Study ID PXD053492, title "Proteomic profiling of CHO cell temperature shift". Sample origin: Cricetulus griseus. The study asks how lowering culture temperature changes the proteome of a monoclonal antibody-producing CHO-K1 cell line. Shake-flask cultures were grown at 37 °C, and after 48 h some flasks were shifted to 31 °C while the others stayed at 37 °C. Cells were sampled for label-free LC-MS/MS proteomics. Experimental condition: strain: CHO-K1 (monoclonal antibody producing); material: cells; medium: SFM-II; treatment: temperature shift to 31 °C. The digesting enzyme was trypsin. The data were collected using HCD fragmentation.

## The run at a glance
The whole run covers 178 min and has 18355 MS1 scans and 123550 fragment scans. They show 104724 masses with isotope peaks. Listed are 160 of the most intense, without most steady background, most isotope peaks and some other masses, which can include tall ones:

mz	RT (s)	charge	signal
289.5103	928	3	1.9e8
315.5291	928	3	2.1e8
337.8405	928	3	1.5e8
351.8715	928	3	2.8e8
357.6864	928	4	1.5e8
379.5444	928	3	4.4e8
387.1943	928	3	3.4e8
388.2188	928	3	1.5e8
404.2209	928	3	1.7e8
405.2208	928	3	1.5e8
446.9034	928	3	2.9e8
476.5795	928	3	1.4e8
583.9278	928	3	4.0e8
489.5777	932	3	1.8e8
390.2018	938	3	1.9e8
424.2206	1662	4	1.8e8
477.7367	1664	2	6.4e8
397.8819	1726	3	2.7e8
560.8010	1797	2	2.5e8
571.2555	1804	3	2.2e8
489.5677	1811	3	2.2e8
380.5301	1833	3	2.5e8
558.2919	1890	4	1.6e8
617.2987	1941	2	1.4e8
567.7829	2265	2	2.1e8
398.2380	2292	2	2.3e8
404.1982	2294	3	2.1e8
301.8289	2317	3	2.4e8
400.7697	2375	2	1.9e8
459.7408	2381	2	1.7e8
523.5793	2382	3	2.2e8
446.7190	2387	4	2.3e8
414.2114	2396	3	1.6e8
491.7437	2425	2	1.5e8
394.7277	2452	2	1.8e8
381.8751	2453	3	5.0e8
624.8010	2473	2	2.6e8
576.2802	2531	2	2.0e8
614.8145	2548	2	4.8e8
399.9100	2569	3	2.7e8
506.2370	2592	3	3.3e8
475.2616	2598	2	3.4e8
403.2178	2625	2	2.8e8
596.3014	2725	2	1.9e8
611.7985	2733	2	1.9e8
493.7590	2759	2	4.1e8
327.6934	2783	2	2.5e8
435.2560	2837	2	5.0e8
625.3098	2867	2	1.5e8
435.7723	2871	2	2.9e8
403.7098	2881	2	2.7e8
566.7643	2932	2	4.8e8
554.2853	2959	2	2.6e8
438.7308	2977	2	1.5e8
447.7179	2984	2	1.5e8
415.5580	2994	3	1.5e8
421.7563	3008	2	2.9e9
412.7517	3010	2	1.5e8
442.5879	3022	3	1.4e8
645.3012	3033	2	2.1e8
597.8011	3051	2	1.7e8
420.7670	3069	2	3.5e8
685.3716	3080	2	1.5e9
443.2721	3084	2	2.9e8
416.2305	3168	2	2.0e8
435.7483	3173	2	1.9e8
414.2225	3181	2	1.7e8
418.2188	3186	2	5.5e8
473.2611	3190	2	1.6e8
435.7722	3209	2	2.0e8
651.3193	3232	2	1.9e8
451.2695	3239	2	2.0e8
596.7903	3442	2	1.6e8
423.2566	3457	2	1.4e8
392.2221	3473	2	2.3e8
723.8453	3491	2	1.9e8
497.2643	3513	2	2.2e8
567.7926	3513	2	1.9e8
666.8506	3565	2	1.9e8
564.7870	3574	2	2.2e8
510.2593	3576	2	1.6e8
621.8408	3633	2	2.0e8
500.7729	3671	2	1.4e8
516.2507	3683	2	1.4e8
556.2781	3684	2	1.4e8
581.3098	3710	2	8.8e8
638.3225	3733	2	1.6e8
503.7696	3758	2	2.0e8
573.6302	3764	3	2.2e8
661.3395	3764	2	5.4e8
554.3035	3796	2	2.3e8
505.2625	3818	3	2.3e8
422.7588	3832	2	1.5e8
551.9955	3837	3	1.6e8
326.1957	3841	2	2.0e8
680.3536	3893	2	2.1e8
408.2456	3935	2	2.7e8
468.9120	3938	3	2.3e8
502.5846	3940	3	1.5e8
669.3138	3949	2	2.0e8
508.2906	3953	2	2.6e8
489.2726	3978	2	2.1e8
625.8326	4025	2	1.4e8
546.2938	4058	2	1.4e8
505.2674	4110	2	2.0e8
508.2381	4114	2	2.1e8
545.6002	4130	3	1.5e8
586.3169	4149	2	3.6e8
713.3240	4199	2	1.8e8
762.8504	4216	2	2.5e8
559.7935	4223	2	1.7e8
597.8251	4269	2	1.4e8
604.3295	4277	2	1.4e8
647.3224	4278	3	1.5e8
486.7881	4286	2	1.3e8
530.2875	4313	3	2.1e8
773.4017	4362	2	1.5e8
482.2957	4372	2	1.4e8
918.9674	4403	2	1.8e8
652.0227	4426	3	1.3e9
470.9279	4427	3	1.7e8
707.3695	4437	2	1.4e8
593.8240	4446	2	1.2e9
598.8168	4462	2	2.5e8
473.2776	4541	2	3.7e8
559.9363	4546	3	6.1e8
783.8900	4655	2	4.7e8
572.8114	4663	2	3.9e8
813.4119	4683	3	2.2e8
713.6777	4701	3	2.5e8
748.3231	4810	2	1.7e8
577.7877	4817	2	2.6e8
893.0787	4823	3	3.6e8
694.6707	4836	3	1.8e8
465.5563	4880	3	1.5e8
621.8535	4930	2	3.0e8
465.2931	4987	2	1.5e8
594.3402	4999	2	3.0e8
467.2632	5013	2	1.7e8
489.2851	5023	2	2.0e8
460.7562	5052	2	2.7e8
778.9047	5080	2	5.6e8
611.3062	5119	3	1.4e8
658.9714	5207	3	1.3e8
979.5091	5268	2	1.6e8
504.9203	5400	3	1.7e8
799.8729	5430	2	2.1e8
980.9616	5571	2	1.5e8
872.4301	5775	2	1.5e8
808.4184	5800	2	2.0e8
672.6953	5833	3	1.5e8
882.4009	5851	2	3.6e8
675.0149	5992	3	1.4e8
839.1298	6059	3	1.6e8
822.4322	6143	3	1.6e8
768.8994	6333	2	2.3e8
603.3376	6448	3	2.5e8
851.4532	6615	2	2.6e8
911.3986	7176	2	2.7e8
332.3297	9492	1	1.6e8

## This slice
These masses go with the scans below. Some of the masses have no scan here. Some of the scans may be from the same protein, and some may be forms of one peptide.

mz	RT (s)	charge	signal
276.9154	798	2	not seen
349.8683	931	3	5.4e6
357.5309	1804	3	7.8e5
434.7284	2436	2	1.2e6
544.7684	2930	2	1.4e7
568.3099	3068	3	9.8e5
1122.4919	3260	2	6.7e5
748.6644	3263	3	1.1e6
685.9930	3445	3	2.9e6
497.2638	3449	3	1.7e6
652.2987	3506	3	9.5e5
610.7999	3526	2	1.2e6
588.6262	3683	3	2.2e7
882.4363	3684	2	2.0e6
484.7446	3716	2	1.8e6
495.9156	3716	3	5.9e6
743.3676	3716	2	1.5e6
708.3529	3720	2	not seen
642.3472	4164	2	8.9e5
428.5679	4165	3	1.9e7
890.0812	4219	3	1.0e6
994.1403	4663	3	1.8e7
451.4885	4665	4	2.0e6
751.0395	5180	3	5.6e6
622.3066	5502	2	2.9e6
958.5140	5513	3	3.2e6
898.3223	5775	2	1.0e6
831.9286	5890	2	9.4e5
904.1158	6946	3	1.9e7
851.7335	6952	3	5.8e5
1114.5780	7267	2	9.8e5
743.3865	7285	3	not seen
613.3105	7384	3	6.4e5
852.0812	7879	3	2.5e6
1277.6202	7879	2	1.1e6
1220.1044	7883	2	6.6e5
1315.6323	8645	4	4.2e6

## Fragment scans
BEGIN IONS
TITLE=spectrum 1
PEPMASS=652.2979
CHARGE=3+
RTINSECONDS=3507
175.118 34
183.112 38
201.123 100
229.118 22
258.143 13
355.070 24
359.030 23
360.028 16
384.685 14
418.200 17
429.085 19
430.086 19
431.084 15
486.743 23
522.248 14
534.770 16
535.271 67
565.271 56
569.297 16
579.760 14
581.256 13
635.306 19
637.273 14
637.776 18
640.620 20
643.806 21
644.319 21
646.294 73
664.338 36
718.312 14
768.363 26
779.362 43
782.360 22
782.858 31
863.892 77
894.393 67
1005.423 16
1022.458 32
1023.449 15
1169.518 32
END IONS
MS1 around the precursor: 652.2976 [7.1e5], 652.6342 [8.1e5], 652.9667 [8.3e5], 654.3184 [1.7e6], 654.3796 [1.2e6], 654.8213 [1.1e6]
Proposed peptides:
#1 EVYKEHFQDDVFNER	firm, 99%
Protein: Nicotinamide phosphoribosyltransferase (Nampt, A0A8C2MKQ6)
Annotated peaks: y1 (175.118), a2 (201.123), b2 (229.118), int KE (258.143), b6-H2O(2+) (384.685), y3 (418.200), b8-H2O(2+) (522.248), y4 (565.271), b9-H2O(2+) (579.760), b10-H2O(2+) (637.273), b10-H2O(2+) iso1 (637.776), y5 (664.338), y11(2+) (718.312), b6-H2O (768.363), y6 (779.362), y12(2+) (782.360), y12(2+) iso1 (782.858), y13(2+) (863.892), y7 (894.393), y8-NH3 (1005.423), y8 (1022.458), y9 (1169.518)

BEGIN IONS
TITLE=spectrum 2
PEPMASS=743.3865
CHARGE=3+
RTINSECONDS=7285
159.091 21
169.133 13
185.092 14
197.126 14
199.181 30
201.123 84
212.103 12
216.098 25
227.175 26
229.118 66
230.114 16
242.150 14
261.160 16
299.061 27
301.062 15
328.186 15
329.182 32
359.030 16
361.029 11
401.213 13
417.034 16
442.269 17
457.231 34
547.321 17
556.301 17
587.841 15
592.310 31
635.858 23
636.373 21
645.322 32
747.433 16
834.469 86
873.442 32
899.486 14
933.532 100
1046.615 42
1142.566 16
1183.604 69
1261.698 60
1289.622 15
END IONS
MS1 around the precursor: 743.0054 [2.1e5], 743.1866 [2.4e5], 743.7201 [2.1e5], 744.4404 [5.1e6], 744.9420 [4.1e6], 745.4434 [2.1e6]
Proposed peptides:
#1 DIVEVLFTQPNVELNQQNK	good, 90%
Protein: Osteoclast-stimulating factor 1 (Ostf1, G3ICW1)
Annotated peaks: a2 (201.123), b2 (229.118), y2 (261.160), b3 (328.186), b4 (457.231), b5 (556.301), y10(2+) (592.310), y7 (873.442), b8-H2O (899.486), y10 (1183.604)

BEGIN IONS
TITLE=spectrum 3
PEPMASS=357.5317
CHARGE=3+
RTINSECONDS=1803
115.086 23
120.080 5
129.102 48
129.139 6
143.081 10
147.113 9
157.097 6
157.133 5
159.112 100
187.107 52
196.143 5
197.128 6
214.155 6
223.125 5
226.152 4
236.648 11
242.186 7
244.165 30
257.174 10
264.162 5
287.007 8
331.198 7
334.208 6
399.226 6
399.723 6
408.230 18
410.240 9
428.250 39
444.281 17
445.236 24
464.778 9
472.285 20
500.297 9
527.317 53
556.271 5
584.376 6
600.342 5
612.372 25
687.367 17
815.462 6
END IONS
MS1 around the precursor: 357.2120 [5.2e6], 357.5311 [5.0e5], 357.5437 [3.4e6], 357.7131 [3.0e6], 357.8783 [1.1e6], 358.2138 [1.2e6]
Proposed peptides: no peptide assigned

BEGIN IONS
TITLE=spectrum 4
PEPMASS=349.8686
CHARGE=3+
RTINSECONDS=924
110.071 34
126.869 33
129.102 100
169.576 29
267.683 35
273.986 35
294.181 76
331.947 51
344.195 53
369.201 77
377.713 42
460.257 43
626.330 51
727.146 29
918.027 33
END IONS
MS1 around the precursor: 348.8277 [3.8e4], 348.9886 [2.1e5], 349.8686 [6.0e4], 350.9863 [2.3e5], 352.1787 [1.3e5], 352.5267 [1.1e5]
Proposed peptides:
#1 KKRPEDFK	good, 90%
Protein: 3-phosphoinositide-dependent protein kinase 1 (I79_017733, G3I2T9)
Annotated peaks: b2(2+) (129.102), y2 (294.181), p-NH3(3+) (344.195), b6-NH3(2+) (369.201), b6(2+) (377.713), y7(2+) (460.257)

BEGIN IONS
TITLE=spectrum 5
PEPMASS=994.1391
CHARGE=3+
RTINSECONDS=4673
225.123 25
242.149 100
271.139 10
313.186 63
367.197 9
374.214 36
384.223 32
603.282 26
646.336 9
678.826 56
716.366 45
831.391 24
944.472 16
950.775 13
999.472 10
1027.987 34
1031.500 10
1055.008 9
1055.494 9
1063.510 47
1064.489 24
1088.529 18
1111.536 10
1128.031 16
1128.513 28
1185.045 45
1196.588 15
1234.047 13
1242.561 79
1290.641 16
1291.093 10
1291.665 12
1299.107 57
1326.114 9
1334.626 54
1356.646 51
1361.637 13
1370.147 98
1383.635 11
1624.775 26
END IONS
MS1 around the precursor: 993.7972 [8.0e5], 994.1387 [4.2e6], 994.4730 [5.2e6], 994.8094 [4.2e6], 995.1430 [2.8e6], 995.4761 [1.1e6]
Proposed peptides:
#1 LQAALDNEAGGRPAMEPGNGSLDLGGDAAGR	firm, 99%
Protein: Heterogeneous nuclear ribonucleoprotein U (Hnrnpu, A0A8C2MT42)
Annotated peaks: b2-NH3 (225.123), b2 (242.149), int QAA (271.139), b3 (313.186), b4-NH3 (367.197), y4 (374.214), b4 (384.223), y7 (603.282), y15(2+) (678.826), y8 (716.366), y9 (831.391), y10 (944.472), y21(2+) (999.472), y22(2+) (1027.987), y11 (1031.500), y23(2+) (1063.510), y12 (1088.529), y24(2+) (1128.031), y25(2+) (1185.045), b12 (1196.588), y26-NH3(2+) (1234.047), y26(2+) (1242.561), y27(2+) (1299.107), y28-NH3(2+) (1326.114), y28(2+) (1334.626), y15 (1356.646), y29-NH3(2+) (1361.637), y29(2+) (1370.147), b16 (1624.775)

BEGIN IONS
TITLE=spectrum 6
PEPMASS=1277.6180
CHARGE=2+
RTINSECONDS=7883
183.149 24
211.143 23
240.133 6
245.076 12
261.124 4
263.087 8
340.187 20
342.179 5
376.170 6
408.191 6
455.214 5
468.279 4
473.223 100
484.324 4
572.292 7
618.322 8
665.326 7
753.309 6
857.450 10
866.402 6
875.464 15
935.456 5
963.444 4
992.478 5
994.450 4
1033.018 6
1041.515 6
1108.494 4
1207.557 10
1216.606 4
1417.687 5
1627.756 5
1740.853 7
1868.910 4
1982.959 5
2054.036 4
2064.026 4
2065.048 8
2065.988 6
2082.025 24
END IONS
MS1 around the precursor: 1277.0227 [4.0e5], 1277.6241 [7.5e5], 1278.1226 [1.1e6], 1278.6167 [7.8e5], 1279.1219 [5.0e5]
Proposed peptides:
#1 EKPYFPIPEDYTFIQNVPLED	firm, 99%
Protein: Heterogeneous nuclear ribonucleoprotein U (Hnrnpu, A0A8C2MT42)
Annotated peaks: int PI-CO (183.149), int PI (211.143), b2-H2O (240.133), y2-H2O (245.076), int PY (261.124), y2 (263.087), int IPE (340.187), int QNV (342.179), y3 (376.170), int PYF (408.191), y4-H2O (455.214), y4 (473.223), y5 (572.292), b5 (665.326), int PEDYTF (753.309), b7-H2O (857.450), b7 (875.464), b17(2+) (1041.515), b13 (1627.756), b14 (1740.853), b15 (1868.910), b16 (1982.959), a17 (2054.036), b17-H2O (2064.026), b17 (2082.025)

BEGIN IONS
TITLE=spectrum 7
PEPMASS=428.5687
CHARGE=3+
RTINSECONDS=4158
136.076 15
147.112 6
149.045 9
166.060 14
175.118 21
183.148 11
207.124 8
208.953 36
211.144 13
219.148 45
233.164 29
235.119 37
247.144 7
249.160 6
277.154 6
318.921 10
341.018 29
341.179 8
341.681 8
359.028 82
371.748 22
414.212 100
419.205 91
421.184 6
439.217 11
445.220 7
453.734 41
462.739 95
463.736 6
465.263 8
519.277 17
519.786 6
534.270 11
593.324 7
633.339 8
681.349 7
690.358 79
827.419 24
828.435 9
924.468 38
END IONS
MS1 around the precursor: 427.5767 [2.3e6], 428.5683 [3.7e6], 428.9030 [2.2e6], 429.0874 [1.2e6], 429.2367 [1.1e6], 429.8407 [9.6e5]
Proposed peptides:
#1 VFIPHGVIMDR	firm, 99%
Protein: Hypoxanthine-guanine phosphoribosyltransferase (HPRT1, P00494)
Annotated peaks: y1 (175.118), int IP-CO (183.148), int PH-CO (207.124), int IP (211.144), a2 (219.148), int PH (235.119), b2 (247.144), y7(2+) (414.212), y3 (421.184), y8-H2O(2+) (453.734), y8(2+) (462.739), y9(2+) (519.277), y4 (534.270), y5 (633.339), y6 (690.358), y7 (827.419), y8 (924.468)

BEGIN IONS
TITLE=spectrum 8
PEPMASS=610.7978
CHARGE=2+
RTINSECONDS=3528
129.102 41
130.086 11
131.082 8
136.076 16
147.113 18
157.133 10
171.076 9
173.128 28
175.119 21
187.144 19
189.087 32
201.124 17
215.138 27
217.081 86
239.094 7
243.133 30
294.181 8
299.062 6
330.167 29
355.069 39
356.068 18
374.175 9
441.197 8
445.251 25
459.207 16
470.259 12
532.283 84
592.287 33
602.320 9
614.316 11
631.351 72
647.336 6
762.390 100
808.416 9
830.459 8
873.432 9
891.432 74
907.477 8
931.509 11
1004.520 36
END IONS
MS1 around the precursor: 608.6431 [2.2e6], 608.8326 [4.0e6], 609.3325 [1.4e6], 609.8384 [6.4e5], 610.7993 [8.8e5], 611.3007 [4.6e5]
Proposed peptides:
#1 SELEMVSGNVR	firm, 99%
Protein: Target of Myb protein 1 isoform X1 (Tom1, A0A9J7FQP2)
Annotated peaks: y1 (175.119), a2 (189.087), int EL-CO (215.138), b2 (217.081), int EL (243.133), b3 (330.167), int LEM (374.175), b4-H2O (441.197), y4 (445.251), b4 (459.207), y5 (532.283), y6 (631.351), y7 (762.390), y8 (891.432), y9 (1004.520)

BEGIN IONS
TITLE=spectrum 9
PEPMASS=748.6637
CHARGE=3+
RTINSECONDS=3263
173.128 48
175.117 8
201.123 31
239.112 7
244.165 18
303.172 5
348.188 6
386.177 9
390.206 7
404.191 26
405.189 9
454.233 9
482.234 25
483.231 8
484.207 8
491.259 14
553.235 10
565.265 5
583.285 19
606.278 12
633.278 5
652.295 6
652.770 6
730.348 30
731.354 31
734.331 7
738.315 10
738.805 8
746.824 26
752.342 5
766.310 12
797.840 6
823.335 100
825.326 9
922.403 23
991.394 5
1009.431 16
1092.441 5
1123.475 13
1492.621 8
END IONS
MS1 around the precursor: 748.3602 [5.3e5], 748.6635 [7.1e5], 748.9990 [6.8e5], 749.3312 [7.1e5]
Proposed peptides:
#1 TVFSSETPSGQNSVGC[Carbamidomethyl]DTSQR	firm, 99%
Protein: Target of Myb protein 1 isoform X1 (Tom1, A0A9J7FQP2)
Annotated peaks: a2 (173.128), y1 (175.117), b2 (201.123), y2 (303.172), b3 (348.188), y3 (390.206), y4 (491.259), y10-H2O(2+) (553.235), y5 (606.278), b6-H2O (633.278), b7-H2O (734.331), y14-NH3(2+) (738.315), y14(2+) (746.824), b7 (752.342), y6 (766.310), y7 (823.335), y8 (922.403), y9 (1009.431), y10 (1123.475), y14 (1492.621)

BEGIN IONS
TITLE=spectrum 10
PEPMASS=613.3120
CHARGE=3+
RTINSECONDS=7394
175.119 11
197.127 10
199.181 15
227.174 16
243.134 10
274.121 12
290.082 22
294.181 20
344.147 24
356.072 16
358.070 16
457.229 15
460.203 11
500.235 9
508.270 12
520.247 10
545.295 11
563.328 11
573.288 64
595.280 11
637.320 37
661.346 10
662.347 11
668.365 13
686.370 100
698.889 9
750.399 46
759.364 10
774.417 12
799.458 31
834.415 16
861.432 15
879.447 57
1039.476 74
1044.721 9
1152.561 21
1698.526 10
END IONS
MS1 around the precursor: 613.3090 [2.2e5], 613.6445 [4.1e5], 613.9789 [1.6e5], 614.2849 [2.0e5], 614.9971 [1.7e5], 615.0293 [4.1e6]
Proposed peptides:
#1 TKDDIIIC[Carbamidomethyl]EIEDVFK	firm, 99%
Protein: Sorting and assembly machinery component 50 homolog (Samm50, A0A9J7JBV5)
Annotated peaks: y3(2+) (197.127), int II-CO (199.181), int II (227.174), int EI (243.134), int IC[Carbamidomethyl] (274.121), int C[Carbamidomethyl]E (290.082), y2 (294.181), int DDI (344.147), int DDII (457.229), b4 (460.203), y4 (508.270), y8(2+) (520.247), a5 (545.295), b5 (573.288), y5 (637.320), b6-H2O (668.365), b6 (686.370), y6 (750.399), b7 (799.458), y7-H2O (861.432), y7 (879.447), y8 (1039.476), y9 (1152.561)

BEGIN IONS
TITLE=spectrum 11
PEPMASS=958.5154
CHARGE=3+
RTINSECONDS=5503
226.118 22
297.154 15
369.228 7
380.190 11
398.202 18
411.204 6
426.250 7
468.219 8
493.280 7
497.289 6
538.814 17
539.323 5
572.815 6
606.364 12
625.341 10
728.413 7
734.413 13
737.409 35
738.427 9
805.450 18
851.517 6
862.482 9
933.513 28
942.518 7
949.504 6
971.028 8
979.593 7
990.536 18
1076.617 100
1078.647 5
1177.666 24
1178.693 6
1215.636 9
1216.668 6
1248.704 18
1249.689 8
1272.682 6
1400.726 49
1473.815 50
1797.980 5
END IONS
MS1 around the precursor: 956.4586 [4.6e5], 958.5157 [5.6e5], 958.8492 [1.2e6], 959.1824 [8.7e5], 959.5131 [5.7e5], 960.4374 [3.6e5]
Proposed peptides:
#1 HELLLGAAGAGPGAGQPQATPGALLQAGPPR	firm, 99%
Protein: U5 small nuclear ribonucleoprotein 40 kDa protein (Snrnp40, A0A8C2LIM2)
Annotated peaks: int QP (226.118), int PQA (297.154), y3 (369.228), b3 (380.190), int PQAT (398.202), y4 (426.250), b4 (493.280), y5 (497.289), y11(2+) (538.814), b13(2+) (572.815), b5 (606.364), y6 (625.341), y15-H2O(2+) (728.413), b7 (734.413), y15(2+) (737.409), y7 (738.427), b8 (805.450), y8 (851.517), b9 (862.482), b10 (933.513), y20(2+) (942.518), y21(2+) (971.028), b11 (990.536), y11 (1076.617), y12 (1177.666), b14 (1215.636), y13 (1248.704), b15 (1272.682), b16 (1400.726), y15 (1473.815)

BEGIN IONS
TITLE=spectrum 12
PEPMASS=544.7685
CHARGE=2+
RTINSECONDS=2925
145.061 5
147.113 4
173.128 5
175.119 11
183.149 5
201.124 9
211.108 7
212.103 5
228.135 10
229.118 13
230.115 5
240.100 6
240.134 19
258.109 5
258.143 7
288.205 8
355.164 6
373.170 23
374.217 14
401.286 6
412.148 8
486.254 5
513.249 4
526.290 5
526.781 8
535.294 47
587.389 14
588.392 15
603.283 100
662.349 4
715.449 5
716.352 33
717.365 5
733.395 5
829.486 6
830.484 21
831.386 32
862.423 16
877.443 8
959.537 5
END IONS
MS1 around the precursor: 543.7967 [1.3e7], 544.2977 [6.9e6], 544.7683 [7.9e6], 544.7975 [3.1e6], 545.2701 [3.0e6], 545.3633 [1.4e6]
Relative to scan 5, this peptide measures about 1891.87 Da lighter. The peaks in common include scan 5's y4, y7 and y9.
Proposed peptides:
#1 GSLDLGGDAAGR	firm, 99%
Protein: Heterogeneous nuclear ribonucleoprotein U (Hnrnpu, A0A8C2MT42)
Annotated peaks: b2 (145.061), int SL-CO (173.128), y1 (175.119), int SL (201.124), int LGG (228.135), int LD (229.118), b3-H2O (240.134), int DAA (258.109), b3 (258.143), b4-H2O (355.164), b4 (373.170), y4 (374.217), b5 (486.254), y7 (603.283), y9 (831.386)

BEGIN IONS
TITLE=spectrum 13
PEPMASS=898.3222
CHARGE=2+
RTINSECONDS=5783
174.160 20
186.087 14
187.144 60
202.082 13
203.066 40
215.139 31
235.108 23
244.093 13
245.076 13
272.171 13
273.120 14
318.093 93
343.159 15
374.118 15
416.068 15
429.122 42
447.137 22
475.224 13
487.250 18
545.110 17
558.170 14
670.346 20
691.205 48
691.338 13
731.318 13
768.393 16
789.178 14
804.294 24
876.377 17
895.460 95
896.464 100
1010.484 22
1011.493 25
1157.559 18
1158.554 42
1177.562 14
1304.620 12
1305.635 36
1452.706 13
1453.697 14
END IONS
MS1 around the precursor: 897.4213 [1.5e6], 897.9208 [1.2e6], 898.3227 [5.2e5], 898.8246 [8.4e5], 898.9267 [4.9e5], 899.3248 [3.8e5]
Proposed peptides:
#1 TLSNAEDYIDEEDS[Phospho]D	good, 95%
Protein: Osteoclast-stimulating factor 1 (Ostf1, G3ICW1)
Annotated peaks: a2 (187.144), y2-H3PO4 (203.066), b2 (215.139), int SNA (273.120), y3-H3PO4 (318.093), int DEE (374.118), y3 (416.068), y4-H3PO4 (447.137), b5 (487.250), y4 (545.110), y6-H3PO4 (691.205), b7 (731.318), y6 (789.178), b8-H2O (876.377)

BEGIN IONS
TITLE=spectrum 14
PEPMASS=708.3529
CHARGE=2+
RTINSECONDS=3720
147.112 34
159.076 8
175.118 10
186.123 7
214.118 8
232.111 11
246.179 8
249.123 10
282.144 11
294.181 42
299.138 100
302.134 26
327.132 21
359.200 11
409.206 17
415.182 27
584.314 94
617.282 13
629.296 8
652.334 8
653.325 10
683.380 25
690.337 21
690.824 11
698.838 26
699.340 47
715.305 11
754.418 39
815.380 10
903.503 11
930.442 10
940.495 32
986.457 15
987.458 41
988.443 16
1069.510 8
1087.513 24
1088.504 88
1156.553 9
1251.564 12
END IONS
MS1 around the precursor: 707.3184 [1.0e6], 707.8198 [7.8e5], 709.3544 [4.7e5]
Proposed peptides:
#1 TGTSEWAVPQPSR	good, 90%
Protein: Intersectin-2 isoform X1 (Itsn2, A0A9J7JX91)
Annotated peaks: b2 (159.076), y1 (175.118), y3 (359.200), y5 (584.314), y6 (683.380), p-H2O(2+) (699.340), b7-H2O (715.305), y7 (754.418), y8 (940.495)

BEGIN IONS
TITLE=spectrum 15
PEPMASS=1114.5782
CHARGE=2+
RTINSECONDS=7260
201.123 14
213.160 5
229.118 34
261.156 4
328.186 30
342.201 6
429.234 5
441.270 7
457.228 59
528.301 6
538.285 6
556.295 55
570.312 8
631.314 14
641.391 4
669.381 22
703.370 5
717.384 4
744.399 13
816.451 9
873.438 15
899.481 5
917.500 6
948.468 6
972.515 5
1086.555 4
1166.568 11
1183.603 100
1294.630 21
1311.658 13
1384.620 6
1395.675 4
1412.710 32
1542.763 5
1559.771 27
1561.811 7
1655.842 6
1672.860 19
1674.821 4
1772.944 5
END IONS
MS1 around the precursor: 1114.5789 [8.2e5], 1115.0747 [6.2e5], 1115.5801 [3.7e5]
Same neutral mass as scan 2, in a different charge state and at about the same time. Recurring here: that scan's b2, b3, b4, b5, y2, y7 and y10.
Proposed peptides:
#1 DIVEVLFTQPNVELNQQNK	firm, 99%
Protein: Osteoclast-stimulating factor 1 (Ostf1, G3ICW1)
Annotated peaks: a2 (201.123), int IV (213.160), b2 (229.118), y2 (261.156), b3 (328.186), int IVE (342.201), a4 (429.234), int IVEV (441.270), b4 (457.228), a5 (528.301), b5-H2O (538.285), b5 (556.295), y5 (631.314), b6 (669.381), y6 (744.399), b7 (816.451), y7 (873.438), b8-H2O (899.481), b8 (917.500), y8 (972.515), y9 (1086.555), y10-NH3 (1166.568), y10 (1183.603), y11-NH3 (1294.630), y11 (1311.658), y12-NH3 (1395.675), y12 (1412.710), y13-NH3 (1542.763), y13 (1559.771), y14-NH3 (1655.842), y14 (1672.860)

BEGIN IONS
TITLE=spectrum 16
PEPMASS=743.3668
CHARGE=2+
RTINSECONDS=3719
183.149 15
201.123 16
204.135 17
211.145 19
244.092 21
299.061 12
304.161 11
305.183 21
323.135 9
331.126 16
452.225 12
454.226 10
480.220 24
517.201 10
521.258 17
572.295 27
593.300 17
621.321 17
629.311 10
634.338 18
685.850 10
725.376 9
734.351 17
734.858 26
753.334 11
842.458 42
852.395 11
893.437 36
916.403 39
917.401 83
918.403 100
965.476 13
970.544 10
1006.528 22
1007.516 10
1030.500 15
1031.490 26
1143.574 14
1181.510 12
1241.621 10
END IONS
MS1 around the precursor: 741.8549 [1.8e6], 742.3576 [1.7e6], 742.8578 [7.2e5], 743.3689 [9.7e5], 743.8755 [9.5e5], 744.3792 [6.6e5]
Proposed peptides:
#1 DLNHIC[Carbamidomethyl]VISETGK	firm, 99%
Protein: Hypoxanthine-guanine phosphoribosyltransferase (HPRT1, P00494)
Annotated peaks: a2 (201.123), y2 (204.135), y3 (305.183), a4 (452.225), b4 (480.220), y5 (521.258), y10(2+) (572.295), b5 (593.300), y11(2+) (629.311), y6 (634.338), y12(2+) (685.850), p-NH3(2+) (734.858), b6 (753.334), b7 (852.395), y8 (893.437), b8 (965.476), y9 (1006.528), y10 (1143.574)

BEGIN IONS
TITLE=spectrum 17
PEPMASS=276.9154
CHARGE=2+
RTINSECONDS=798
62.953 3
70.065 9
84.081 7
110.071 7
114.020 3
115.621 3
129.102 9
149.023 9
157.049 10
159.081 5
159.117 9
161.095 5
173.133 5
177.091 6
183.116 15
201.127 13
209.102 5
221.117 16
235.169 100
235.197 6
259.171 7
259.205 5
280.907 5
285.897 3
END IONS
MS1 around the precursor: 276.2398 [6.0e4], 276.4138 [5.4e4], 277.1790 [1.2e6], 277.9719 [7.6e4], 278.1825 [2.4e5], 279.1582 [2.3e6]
Proposed peptides: no reliable match

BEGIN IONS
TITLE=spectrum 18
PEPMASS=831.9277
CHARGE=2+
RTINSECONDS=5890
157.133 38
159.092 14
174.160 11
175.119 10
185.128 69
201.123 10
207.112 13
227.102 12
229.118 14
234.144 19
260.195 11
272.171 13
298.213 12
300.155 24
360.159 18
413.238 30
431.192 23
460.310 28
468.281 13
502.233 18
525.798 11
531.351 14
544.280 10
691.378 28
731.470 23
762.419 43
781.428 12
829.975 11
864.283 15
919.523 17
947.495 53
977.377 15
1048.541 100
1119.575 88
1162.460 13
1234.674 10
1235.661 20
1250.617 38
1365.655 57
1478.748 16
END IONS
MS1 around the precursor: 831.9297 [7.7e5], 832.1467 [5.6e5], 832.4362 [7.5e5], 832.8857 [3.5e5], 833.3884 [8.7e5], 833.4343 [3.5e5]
Proposed peptides:
#1 LALDMATNAAC[Carbamidomethyl]ASLLK	firm, 99%
Protein: Osteoclast-stimulating factor 1 (Ostf1, G3ICW1)
Annotated peaks: a2 (157.133), b2 (185.128), int SL (201.123), int LD (229.118), y2 (260.195), b3 (298.213), int ALD (300.155), int LDM (360.159), b4 (413.238), int ALDM (431.192), y4 (460.310), y5 (531.351), b5 (544.280), y6 (691.378), y7 (762.419), y9 (947.495), y10 (1048.541), y11 (1119.575), y12 (1250.617), y13 (1365.655), y14 (1478.748)

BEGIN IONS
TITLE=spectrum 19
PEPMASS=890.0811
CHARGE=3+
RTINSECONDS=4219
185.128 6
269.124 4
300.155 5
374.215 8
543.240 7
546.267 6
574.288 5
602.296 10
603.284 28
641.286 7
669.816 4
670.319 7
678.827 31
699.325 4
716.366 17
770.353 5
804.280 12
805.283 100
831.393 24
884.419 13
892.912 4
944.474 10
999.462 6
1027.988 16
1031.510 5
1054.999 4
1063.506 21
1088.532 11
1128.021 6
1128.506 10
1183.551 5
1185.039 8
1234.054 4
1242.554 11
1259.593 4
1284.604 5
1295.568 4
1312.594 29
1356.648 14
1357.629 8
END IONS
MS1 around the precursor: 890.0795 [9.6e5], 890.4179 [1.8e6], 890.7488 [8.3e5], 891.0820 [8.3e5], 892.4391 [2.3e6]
Against scan 5, the neutral mass is about 312.17 Da lighter. The peaks in common include that scan's y12, y15, y15(2+), y22(2+), y23(2+), y24(2+), y25(2+) and y26(2+). Moved by the same mass: scan 5's b12 to 884.419 (b9 here), b16 to 1312.594 (b13 here).
Proposed peptides:
#1 ALDNEAGGRPAMEPGNGSLDLGGDAAGR	firm, 99%
Protein: Heterogeneous nuclear ribonucleoprotein U (Hnrnpu, A0A8C2MT42)
Annotated peaks: b2 (185.128), int PGN (269.124), b3 (300.155), y4 (374.215), b5 (543.240), y6 (546.267), y7 (603.284), y15-H2O(2+) (669.816), y15-NH3(2+) (670.319), y15(2+) (678.827), y8 (716.366), y9 (831.393), b9 (884.419), y19(2+) (892.912), y10 (944.474), y22(2+) (1027.988), y11 (1031.510), y23-NH3(2+) (1054.999), y23(2+) (1063.506), y12 (1088.532), y24(2+) (1128.021), b12 (1183.551), y25(2+) (1185.039), y26-NH3(2+) (1234.054), y26(2+) (1242.554), y14 (1259.593), a13 (1284.604), b13-NH3 (1295.568), b13 (1312.594), y15 (1356.648)

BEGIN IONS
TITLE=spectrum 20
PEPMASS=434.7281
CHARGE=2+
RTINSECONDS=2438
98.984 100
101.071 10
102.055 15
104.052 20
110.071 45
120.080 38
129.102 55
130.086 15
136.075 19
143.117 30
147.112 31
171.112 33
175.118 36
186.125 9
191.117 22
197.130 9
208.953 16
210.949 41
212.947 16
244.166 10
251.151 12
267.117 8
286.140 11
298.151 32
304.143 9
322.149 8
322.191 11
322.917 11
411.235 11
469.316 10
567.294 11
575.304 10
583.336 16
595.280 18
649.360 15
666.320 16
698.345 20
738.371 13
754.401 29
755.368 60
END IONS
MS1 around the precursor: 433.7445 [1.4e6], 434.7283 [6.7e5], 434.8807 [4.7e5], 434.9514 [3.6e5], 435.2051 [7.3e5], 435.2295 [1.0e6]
Proposed peptides:
#1 LGDTALHAA	firm, 99%
Protein: Osteoclast-stimulating factor 1 (Ostf1, G3ICW1)
Annotated peaks: H immonium (110.071), a2 (143.117), b2 (171.112), b3 (286.140), y3 (298.151), y4 (411.235), y7 (698.345), y8 (755.368)

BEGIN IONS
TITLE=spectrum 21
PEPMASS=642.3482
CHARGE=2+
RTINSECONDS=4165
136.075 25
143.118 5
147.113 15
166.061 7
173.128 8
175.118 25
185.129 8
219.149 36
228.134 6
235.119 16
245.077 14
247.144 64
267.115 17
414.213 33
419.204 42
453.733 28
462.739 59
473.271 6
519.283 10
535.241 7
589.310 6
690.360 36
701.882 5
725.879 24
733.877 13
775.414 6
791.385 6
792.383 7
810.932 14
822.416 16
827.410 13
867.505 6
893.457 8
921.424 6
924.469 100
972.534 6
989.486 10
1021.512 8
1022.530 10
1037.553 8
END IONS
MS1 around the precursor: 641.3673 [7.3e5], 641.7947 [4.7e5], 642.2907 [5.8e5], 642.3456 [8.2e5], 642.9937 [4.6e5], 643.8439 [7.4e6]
Same neutral mass as scan 7, in a different charge state and at about the same time. The peaks in common include scan 7's b2, y1, y6, y7, y7(2+), y8, y8(2+) and y9(2+).
Proposed peptides:
#1 VFIPHGVIMDR	firm, 99%
Protein: Hypoxanthine-guanine phosphoribosyltransferase (HPRT1, P00494)
Annotated peaks: y1 (175.118), a2 (219.149), int PH (235.119), b2 (247.144), y7(2+) (414.213), y8-H2O(2+) (453.733), y8(2+) (462.739), y9(2+) (519.283), y6 (690.360), y7 (827.410), y8 (924.469), y9 (1037.553)

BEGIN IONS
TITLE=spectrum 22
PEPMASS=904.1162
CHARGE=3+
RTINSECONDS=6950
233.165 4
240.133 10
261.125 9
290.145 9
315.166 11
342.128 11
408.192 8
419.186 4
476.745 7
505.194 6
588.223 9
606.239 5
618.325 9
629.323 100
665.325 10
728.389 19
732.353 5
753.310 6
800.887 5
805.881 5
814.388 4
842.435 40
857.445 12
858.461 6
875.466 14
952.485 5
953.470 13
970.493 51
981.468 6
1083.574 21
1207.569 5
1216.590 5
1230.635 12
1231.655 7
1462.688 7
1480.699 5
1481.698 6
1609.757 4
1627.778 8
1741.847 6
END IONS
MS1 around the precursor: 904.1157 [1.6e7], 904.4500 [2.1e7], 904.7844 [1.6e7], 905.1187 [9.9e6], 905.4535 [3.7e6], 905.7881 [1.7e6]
Relative to scan 6, the neutral mass is about 156.11 Da heavier. Shared peaks include scan 6's b5, b7 and b13. Moved by the same mass: scan 6's y2 to 419.186 (y3 here), y4 to 629.323 (y5 here), y5 to 728.389 (y6 here).
Proposed peptides:
#1 EKPYFPIPEDYTFIQNVPLEDR	firm, 99%
Protein: Heterogeneous nuclear ribonucleoprotein U (Hnrnpu, A0A8C2MT42)
Annotated peaks: b2-H2O (240.133), int PY (261.125), y2 (290.145), y5(2+) (315.166), int PED (342.128), int PYF (408.192), y3 (419.186), y8-H2O(2+) (476.745), int PEDY (505.194), int PEDYT (606.239), int PYFPI (618.325), y5 (629.323), b5 (665.325), y6 (728.389), int PEDYTF (753.310), b13-NH3(2+) (805.881), b13(2+) (814.388), y7 (842.435), b7-H2O (857.445), b7 (875.466), y8-H2O (952.485), y8-NH3 (953.470), y8 (970.493), y9 (1083.574), b10 (1216.590), y10 (1230.635), b12-H2O (1462.688), b12 (1480.699), b12 iso1 (1481.698), y13 (1609.757), b13 (1627.778)

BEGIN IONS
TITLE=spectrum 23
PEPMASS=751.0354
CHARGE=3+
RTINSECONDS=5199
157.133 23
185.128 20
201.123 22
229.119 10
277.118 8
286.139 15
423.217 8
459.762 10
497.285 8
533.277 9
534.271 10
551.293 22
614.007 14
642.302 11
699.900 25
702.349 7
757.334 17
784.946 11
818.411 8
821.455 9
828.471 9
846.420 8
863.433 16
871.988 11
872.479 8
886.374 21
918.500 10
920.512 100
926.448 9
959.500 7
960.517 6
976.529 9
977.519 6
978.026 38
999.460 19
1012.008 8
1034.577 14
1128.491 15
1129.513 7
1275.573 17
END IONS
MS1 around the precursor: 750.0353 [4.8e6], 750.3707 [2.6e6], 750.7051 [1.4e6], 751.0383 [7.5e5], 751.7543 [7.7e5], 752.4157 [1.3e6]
Proposed peptides:
#1 QHSVVPSQIFELEDGTSSYK	good, 90%
Protein: Heterogeneous nuclear ribonucleoprotein L-like (A0A8C2MBH9)
Annotated peaks: b8-H2O(2+) (423.217), b5-H2O (533.277), b5-NH3 (534.271), b5 (551.293), y6 (642.302), y7 (757.334), b8 (863.433), y8 (886.374), b9-NH3 (959.500), b9 (976.529), y9 (999.460), y10 (1128.491), y11 (1275.573)

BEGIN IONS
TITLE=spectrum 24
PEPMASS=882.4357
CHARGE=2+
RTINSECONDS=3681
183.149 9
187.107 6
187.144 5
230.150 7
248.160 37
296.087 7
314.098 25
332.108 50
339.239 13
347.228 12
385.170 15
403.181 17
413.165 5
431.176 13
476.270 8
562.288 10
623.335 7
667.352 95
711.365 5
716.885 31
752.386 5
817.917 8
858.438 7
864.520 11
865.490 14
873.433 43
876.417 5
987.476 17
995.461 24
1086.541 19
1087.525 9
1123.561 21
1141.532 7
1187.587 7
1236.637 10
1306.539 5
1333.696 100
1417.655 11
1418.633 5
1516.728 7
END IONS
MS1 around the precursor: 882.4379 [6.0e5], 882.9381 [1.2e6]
Proposed peptides:
#1 ESDVPLKNEEFEVTK	firm, 99%
Protein: Myeloid-derived growth factor isoform X1 (Mydgf, A0A9J7G267)
Annotated peaks: y2-H2O (230.150), y2 (248.160), b3-H2O (314.098), b3 (332.108), int PLK (339.239), y3 (347.228), a4 (403.181), b4-H2O (413.165), b4 (431.176), y4 (476.270), y9(2+) (562.288), y5 (623.335), y11(2+) (667.352), int PLKNEE (711.365), y12(2+) (716.885), y6 (752.386), y14(2+) (817.917), p-H2O(2+) (873.433), y8 (995.461), y9 (1123.561), b10 (1141.532), y10 (1236.637), y11 (1333.696), b12 (1417.655), b13 (1516.728)

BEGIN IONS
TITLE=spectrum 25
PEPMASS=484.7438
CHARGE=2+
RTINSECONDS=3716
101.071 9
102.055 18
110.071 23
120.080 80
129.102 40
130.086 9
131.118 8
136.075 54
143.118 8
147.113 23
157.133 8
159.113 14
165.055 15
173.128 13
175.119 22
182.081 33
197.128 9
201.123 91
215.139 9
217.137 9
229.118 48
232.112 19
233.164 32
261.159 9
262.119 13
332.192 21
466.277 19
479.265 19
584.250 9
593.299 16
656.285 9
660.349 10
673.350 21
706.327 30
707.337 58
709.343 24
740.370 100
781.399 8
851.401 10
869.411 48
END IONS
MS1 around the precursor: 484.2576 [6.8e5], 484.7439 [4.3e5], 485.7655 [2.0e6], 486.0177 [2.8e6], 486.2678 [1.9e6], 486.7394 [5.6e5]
Proposed peptides:
#1 VEFNFGQK	firm, 99%
Protein: Heterogeneous nuclear ribonucleoprotein U (Hnrnpu, A0A8C2MT42)
Annotated peaks: Q immonium (101.071), E immonium (102.055), F immonium (120.080), y1-H2O (129.102), y1-NH3 (130.086), y1 (147.113), a2 (201.123), b2 (229.118), int FN (262.119), y3 (332.192), y4 (479.265), y5 (593.299), y6 (740.370), y7-H2O (851.401), y7 (869.411)

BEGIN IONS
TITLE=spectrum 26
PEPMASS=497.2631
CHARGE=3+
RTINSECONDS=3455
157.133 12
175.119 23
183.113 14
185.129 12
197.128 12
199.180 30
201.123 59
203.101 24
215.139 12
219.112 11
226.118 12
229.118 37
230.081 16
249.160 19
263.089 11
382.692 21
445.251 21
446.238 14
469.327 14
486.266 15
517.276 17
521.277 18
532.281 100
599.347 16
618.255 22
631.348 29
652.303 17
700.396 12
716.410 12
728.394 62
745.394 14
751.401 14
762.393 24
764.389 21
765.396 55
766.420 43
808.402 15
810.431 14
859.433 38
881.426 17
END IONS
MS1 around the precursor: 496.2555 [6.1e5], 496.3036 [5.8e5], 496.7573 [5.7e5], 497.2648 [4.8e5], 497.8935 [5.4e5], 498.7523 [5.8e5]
Compared with scan 8, the neutral mass is about 269.19 Da heavier. The peaks in common include that scan's y1, y4, y5, y6 and y7. Moved by the same mass: that scan's b2 to 486.266 (b4 here), b3 to 599.347 (b5 here), b4 to 728.394 (b6 here).
Proposed peptides:
#1 LRSELEMVSGNVR	firm, 99%
Protein: Target of Myb protein 1 isoform X1 (Tom1, A0A9J7FQP2)
Annotated peaks: y1 (175.119), y4 (445.251), b4 (486.266), y5 (532.281), b5 (599.347), y6 (631.348), a6 (700.396), b6 (728.394), p(2+) (745.394), y7 (762.393), b7 (859.433)

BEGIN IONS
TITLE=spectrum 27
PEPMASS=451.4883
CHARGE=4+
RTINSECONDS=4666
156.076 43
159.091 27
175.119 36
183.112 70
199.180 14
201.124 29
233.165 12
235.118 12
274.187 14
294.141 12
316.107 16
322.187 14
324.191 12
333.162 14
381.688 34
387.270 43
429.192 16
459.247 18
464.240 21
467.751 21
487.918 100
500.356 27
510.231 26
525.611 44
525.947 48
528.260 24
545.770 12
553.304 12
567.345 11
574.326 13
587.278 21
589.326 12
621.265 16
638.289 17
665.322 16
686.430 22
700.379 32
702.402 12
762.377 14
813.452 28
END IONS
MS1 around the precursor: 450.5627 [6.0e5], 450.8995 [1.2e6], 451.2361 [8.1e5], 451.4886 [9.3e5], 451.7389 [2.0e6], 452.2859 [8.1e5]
Proposed peptides:
#1 EVLADRPLFPHVLC[Carbamidomethyl]H	firm, 99%
Protein: Heterogeneous nuclear ribonucleoprotein U (Hnrnpu, A0A8C2MT42)
Annotated peaks: y1 (156.076), a2 (201.124), y2 (316.107), b3-H2O (324.191), y5(2+) (333.162), y6(2+) (381.688), y3 (429.192), y11(3+) (464.240), y12(3+) (487.918), y13(3+) (525.611), y13(3+) iso1 (525.947), b5 (528.260), y5 (665.322), y6 (762.377)

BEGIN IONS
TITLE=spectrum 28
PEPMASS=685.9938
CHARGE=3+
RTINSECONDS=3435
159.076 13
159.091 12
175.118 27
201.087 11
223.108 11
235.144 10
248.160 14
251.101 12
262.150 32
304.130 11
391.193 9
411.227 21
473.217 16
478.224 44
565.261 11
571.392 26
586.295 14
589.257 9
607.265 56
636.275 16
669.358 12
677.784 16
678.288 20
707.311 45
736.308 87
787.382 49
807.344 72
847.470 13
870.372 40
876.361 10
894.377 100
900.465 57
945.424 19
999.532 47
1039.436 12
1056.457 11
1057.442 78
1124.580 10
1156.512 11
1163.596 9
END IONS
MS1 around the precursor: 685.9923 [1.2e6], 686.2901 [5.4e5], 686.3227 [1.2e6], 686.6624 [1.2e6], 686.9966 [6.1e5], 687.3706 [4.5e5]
Proposed peptides:
#1 LKTEEGEIVYSAEESESR	firm, 99%
Protein: Heterogeneous nuclear ribonucleoprotein L-like (A0A8C2MBH9)
Annotated peaks: int SA (159.076), y1 (175.118), int AE (201.087), int YS-CO (223.108), int YS (251.101), y2 (262.150), y3 (391.193), y4 (478.224), y5-H2O (589.257), y5 (607.265), y6 (736.308), b7 (787.382), y7 (807.344), y8-H2O (876.361), y8 (894.377), b8 (900.465), b9 (999.532), y9-H2O (1039.436), y9 (1057.442), y10 (1156.512)

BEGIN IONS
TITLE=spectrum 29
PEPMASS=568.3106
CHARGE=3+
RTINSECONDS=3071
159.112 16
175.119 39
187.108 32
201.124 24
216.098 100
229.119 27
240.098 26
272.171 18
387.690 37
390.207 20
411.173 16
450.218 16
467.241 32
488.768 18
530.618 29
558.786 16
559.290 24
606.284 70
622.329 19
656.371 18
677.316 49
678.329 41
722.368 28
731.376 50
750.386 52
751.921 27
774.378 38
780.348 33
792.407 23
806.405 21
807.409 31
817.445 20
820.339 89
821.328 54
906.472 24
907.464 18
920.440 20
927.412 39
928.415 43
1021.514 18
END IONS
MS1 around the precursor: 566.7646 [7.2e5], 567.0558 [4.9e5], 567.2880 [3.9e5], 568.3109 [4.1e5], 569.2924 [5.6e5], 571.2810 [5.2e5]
Proposed peptides:
#1 LKEQLDALEKETASK	tentative, 60%
#2 none of these	tentative, 40%
Protein: Intersectin-2 isoform X1 (Itsn2, A0A9J7JX91), if the peptide is right
Annotated peaks: y9(2+) (488.768), y14(3+) (530.618), y13-H2O(2+) (722.368), y13(2+) (731.376), y7 (792.407)
Another precursor seems to contribute: ILDHGEDFPASETNR, charge 3, m/z 567.60; its peaks: y1 (175.119), y3 (390.207), y5 (606.284), y7 (774.378), b7 (780.348)

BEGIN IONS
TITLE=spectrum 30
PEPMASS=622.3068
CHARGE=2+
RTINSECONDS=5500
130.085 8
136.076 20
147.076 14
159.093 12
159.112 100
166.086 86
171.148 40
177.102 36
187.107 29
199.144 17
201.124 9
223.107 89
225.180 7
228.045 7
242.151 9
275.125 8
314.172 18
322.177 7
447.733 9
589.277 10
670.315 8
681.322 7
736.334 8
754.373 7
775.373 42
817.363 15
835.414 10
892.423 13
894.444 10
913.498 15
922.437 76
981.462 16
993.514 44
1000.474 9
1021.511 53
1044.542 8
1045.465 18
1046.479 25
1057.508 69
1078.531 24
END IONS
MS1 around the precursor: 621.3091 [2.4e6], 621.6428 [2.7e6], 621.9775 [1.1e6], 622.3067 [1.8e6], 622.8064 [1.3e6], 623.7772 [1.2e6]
Proposed peptides:
#1 SVGYRPDFVGF	firm, 99%
Protein: Hypoxanthine-guanine phosphoribosyltransferase (HPRT1, P00494)
Annotated peaks: Y immonium (136.076), a2 (159.112), y1 (166.086), b2 (187.107), y2 (223.107), y3 (322.177), y6 (681.322), b7 (775.373), a8 (894.444), b8 (922.437), a9 (993.514), b9 (1021.511), y9 (1057.508), b10 (1078.531)

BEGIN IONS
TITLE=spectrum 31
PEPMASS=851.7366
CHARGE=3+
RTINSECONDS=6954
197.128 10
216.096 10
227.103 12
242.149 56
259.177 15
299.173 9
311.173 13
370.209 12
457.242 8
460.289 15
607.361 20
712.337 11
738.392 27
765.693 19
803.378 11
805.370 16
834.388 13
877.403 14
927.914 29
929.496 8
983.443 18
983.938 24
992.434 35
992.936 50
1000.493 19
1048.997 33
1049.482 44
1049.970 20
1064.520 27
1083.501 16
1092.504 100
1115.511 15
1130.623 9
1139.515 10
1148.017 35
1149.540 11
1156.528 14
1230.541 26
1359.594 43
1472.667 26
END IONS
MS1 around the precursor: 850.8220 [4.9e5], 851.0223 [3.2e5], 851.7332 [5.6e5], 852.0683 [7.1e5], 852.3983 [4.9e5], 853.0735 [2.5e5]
Proposed peptides:
#1 AGLQSLETSGHLEDDFDMFALTR	firm, 99%
Protein: Target of Myb protein 1 isoform X1 (Tom1, A0A9J7FQP2)
Annotated peaks: int QS (216.096), b3 (242.149), int GLQ (299.173), b4 (370.209), b5 (457.242), y4 (460.289), y5 (607.361), y6 (738.392), y13(2+) (805.370), y15(2+) (877.403), y16(2+) (927.914), y17-H2O(2+) (983.443), y17-NH3(2+) (983.938), y17(2+) (992.434), y17(2+) iso1 (992.936), y8 (1000.493), y18(2+) (1048.997), b11-NH3 (1064.520), y19-H2O(2+) (1083.501), y19(2+) (1092.504), y9 (1115.511), b21(2+) (1139.515), y20-NH3(2+) (1148.017), y20(2+) (1156.528), y10 (1230.541), y11 (1359.594), y12 (1472.667)

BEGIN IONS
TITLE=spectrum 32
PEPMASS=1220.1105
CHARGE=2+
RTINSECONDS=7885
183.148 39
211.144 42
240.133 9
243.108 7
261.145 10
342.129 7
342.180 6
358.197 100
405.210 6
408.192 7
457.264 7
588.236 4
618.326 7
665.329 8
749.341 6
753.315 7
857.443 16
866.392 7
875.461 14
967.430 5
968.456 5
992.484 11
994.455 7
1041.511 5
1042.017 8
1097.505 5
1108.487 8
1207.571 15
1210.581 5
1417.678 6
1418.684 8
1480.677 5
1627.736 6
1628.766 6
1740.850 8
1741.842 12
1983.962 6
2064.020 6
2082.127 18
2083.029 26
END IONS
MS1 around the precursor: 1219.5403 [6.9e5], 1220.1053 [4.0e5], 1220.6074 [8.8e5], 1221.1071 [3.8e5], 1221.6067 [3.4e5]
Against scan 6, this peptide measures about 115.01 Da lighter. Shared peaks include that scan's b5, b7, b14 and b17(2+).
Proposed peptides:
#1 EKPYFPIPEDYTFIQNVPLE	good, 90%
Protein: Heterogeneous nuclear ribonucleoprotein U (Hnrnpu, A0A8C2MT42)
Annotated peaks: b2-H2O (240.133), y2 (261.145), int PED (342.129), y3 (358.197), int PYF (408.192), y4 (457.264), int PYFPI (618.326), b5 (665.329), b7 (875.461), b17(2+) (1041.511), b17(2+) iso1 (1042.017), b14 (1740.850), b14 iso1 (1741.842), b17-H2O (2064.020)

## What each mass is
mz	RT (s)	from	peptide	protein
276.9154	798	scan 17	unlabelled	-
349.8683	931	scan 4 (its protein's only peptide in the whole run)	KKRPEDFK	3-phosphoinositide-dependent protein kinase 1 (G3I2T9) (rests on one peptide)
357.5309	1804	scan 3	unlabelled	-
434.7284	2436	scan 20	LGDTALHAA	Ostf1
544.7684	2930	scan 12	GSLDLGGDAAGR	Hnrnpu
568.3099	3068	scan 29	LKEQLDALEKETASK (uncertain)	Itsn2, if the peptide is right
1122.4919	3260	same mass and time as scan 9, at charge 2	TVFSSETPSGQNSVGC[Carbamidomethyl]DTSQR	Tom1
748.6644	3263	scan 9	TVFSSETPSGQNSVGC[Carbamidomethyl]DTSQR	Tom1
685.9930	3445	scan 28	LKTEEGEIVYSAEESESR	Heterogeneous nuclear ribonucleoprotein L-like (A0A8C2MBH9)
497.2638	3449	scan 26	LRSELEMVSGNVR	Tom1
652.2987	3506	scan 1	EVYKEHFQDDVFNER	Nampt
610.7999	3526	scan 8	SELEMVSGNVR	Tom1
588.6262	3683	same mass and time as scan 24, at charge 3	ESDVPLKNEEFEVTK	Mydgf
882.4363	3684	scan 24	ESDVPLKNEEFEVTK	Mydgf
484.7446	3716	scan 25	VEFNFGQK	Hnrnpu
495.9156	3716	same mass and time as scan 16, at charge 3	DLNHIC[Carbamidomethyl]VISETGK	HPRT1
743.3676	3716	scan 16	DLNHIC[Carbamidomethyl]VISETGK	HPRT1
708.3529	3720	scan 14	TGTSEWAVPQPSR	Itsn2
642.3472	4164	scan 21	VFIPHGVIMDR	HPRT1
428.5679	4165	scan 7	VFIPHGVIMDR	HPRT1
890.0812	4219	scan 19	ALDNEAGGRPAMEPGNGSLDLGGDAAGR	Hnrnpu
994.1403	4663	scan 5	LQAALDNEAGGRPAMEPGNGSLDLGGDAAGR	Hnrnpu
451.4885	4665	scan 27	EVLADRPLFPHVLC[Carbamidomethyl]H	Hnrnpu
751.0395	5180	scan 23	QHSVVPSQIFELEDGTSSYK	Heterogeneous nuclear ribonucleoprotein L-like (A0A8C2MBH9)
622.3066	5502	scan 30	SVGYRPDFVGF	HPRT1
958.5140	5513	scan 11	HELLLGAAGAGPGAGQPQATPGALLQAGPPR	Snrnp40
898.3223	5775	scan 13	TLSNAEDYIDEEDS[Phospho]D	Ostf1
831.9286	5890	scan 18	LALDMATNAAC[Carbamidomethyl]ASLLK	Ostf1
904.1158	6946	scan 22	EKPYFPIPEDYTFIQNVPLEDR	Hnrnpu
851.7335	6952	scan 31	AGLQSLETSGHLEDDFDMFALTR	Tom1
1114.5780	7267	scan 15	DIVEVLFTQPNVELNQQNK	Ostf1
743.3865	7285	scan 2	DIVEVLFTQPNVELNQQNK	Ostf1
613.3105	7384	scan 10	TKDDIIIC[Carbamidomethyl]EIEDVFK	Samm50
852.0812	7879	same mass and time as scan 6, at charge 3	EKPYFPIPEDYTFIQNVPLED	Hnrnpu
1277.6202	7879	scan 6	EKPYFPIPEDYTFIQNVPLED	Hnrnpu
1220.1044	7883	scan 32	EKPYFPIPEDYTFIQNVPLE	Hnrnpu
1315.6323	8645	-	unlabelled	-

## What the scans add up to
- Scans 2, 13, 15, 18 and 20: 4 peptides of Osteoclast-stimulating factor 1 (Ostf1, G3ICW1). These scans cover residues 120-147, 175-190 and 200-214 of its 214 residues.
- Scans 5, 6, 12, 19, 22, 25, 27 and 32: 8 peptides of Heterogeneous nuclear ribonucleoprotein U (Hnrnpu, A0A8C2MT42). These scans cover residues 38-68, 428-442 and 446-475 of its 815 residues.
- Scans 7, 16, 21 and 30: 3 peptides of Hypoxanthine-guanine phosphoribosyltransferase (HPRT1, P00494). These scans cover residues 35-45, 171-181 and 201-213 of its 218 residues.
- Scans 8, 9, 26 and 31: 4 peptides of Target of Myb protein 1 isoform X1 (Tom1, A0A9J7FQP2). These scans cover residues 193-213, 245-257 and 376-398 of its 517 residues.
- Scans 23 and 28: 2 peptides of Heterogeneous nuclear ribonucleoprotein L-like (A0A8C2MBH9). These scans cover residues 27-44 and 463-482 of its 596 residues.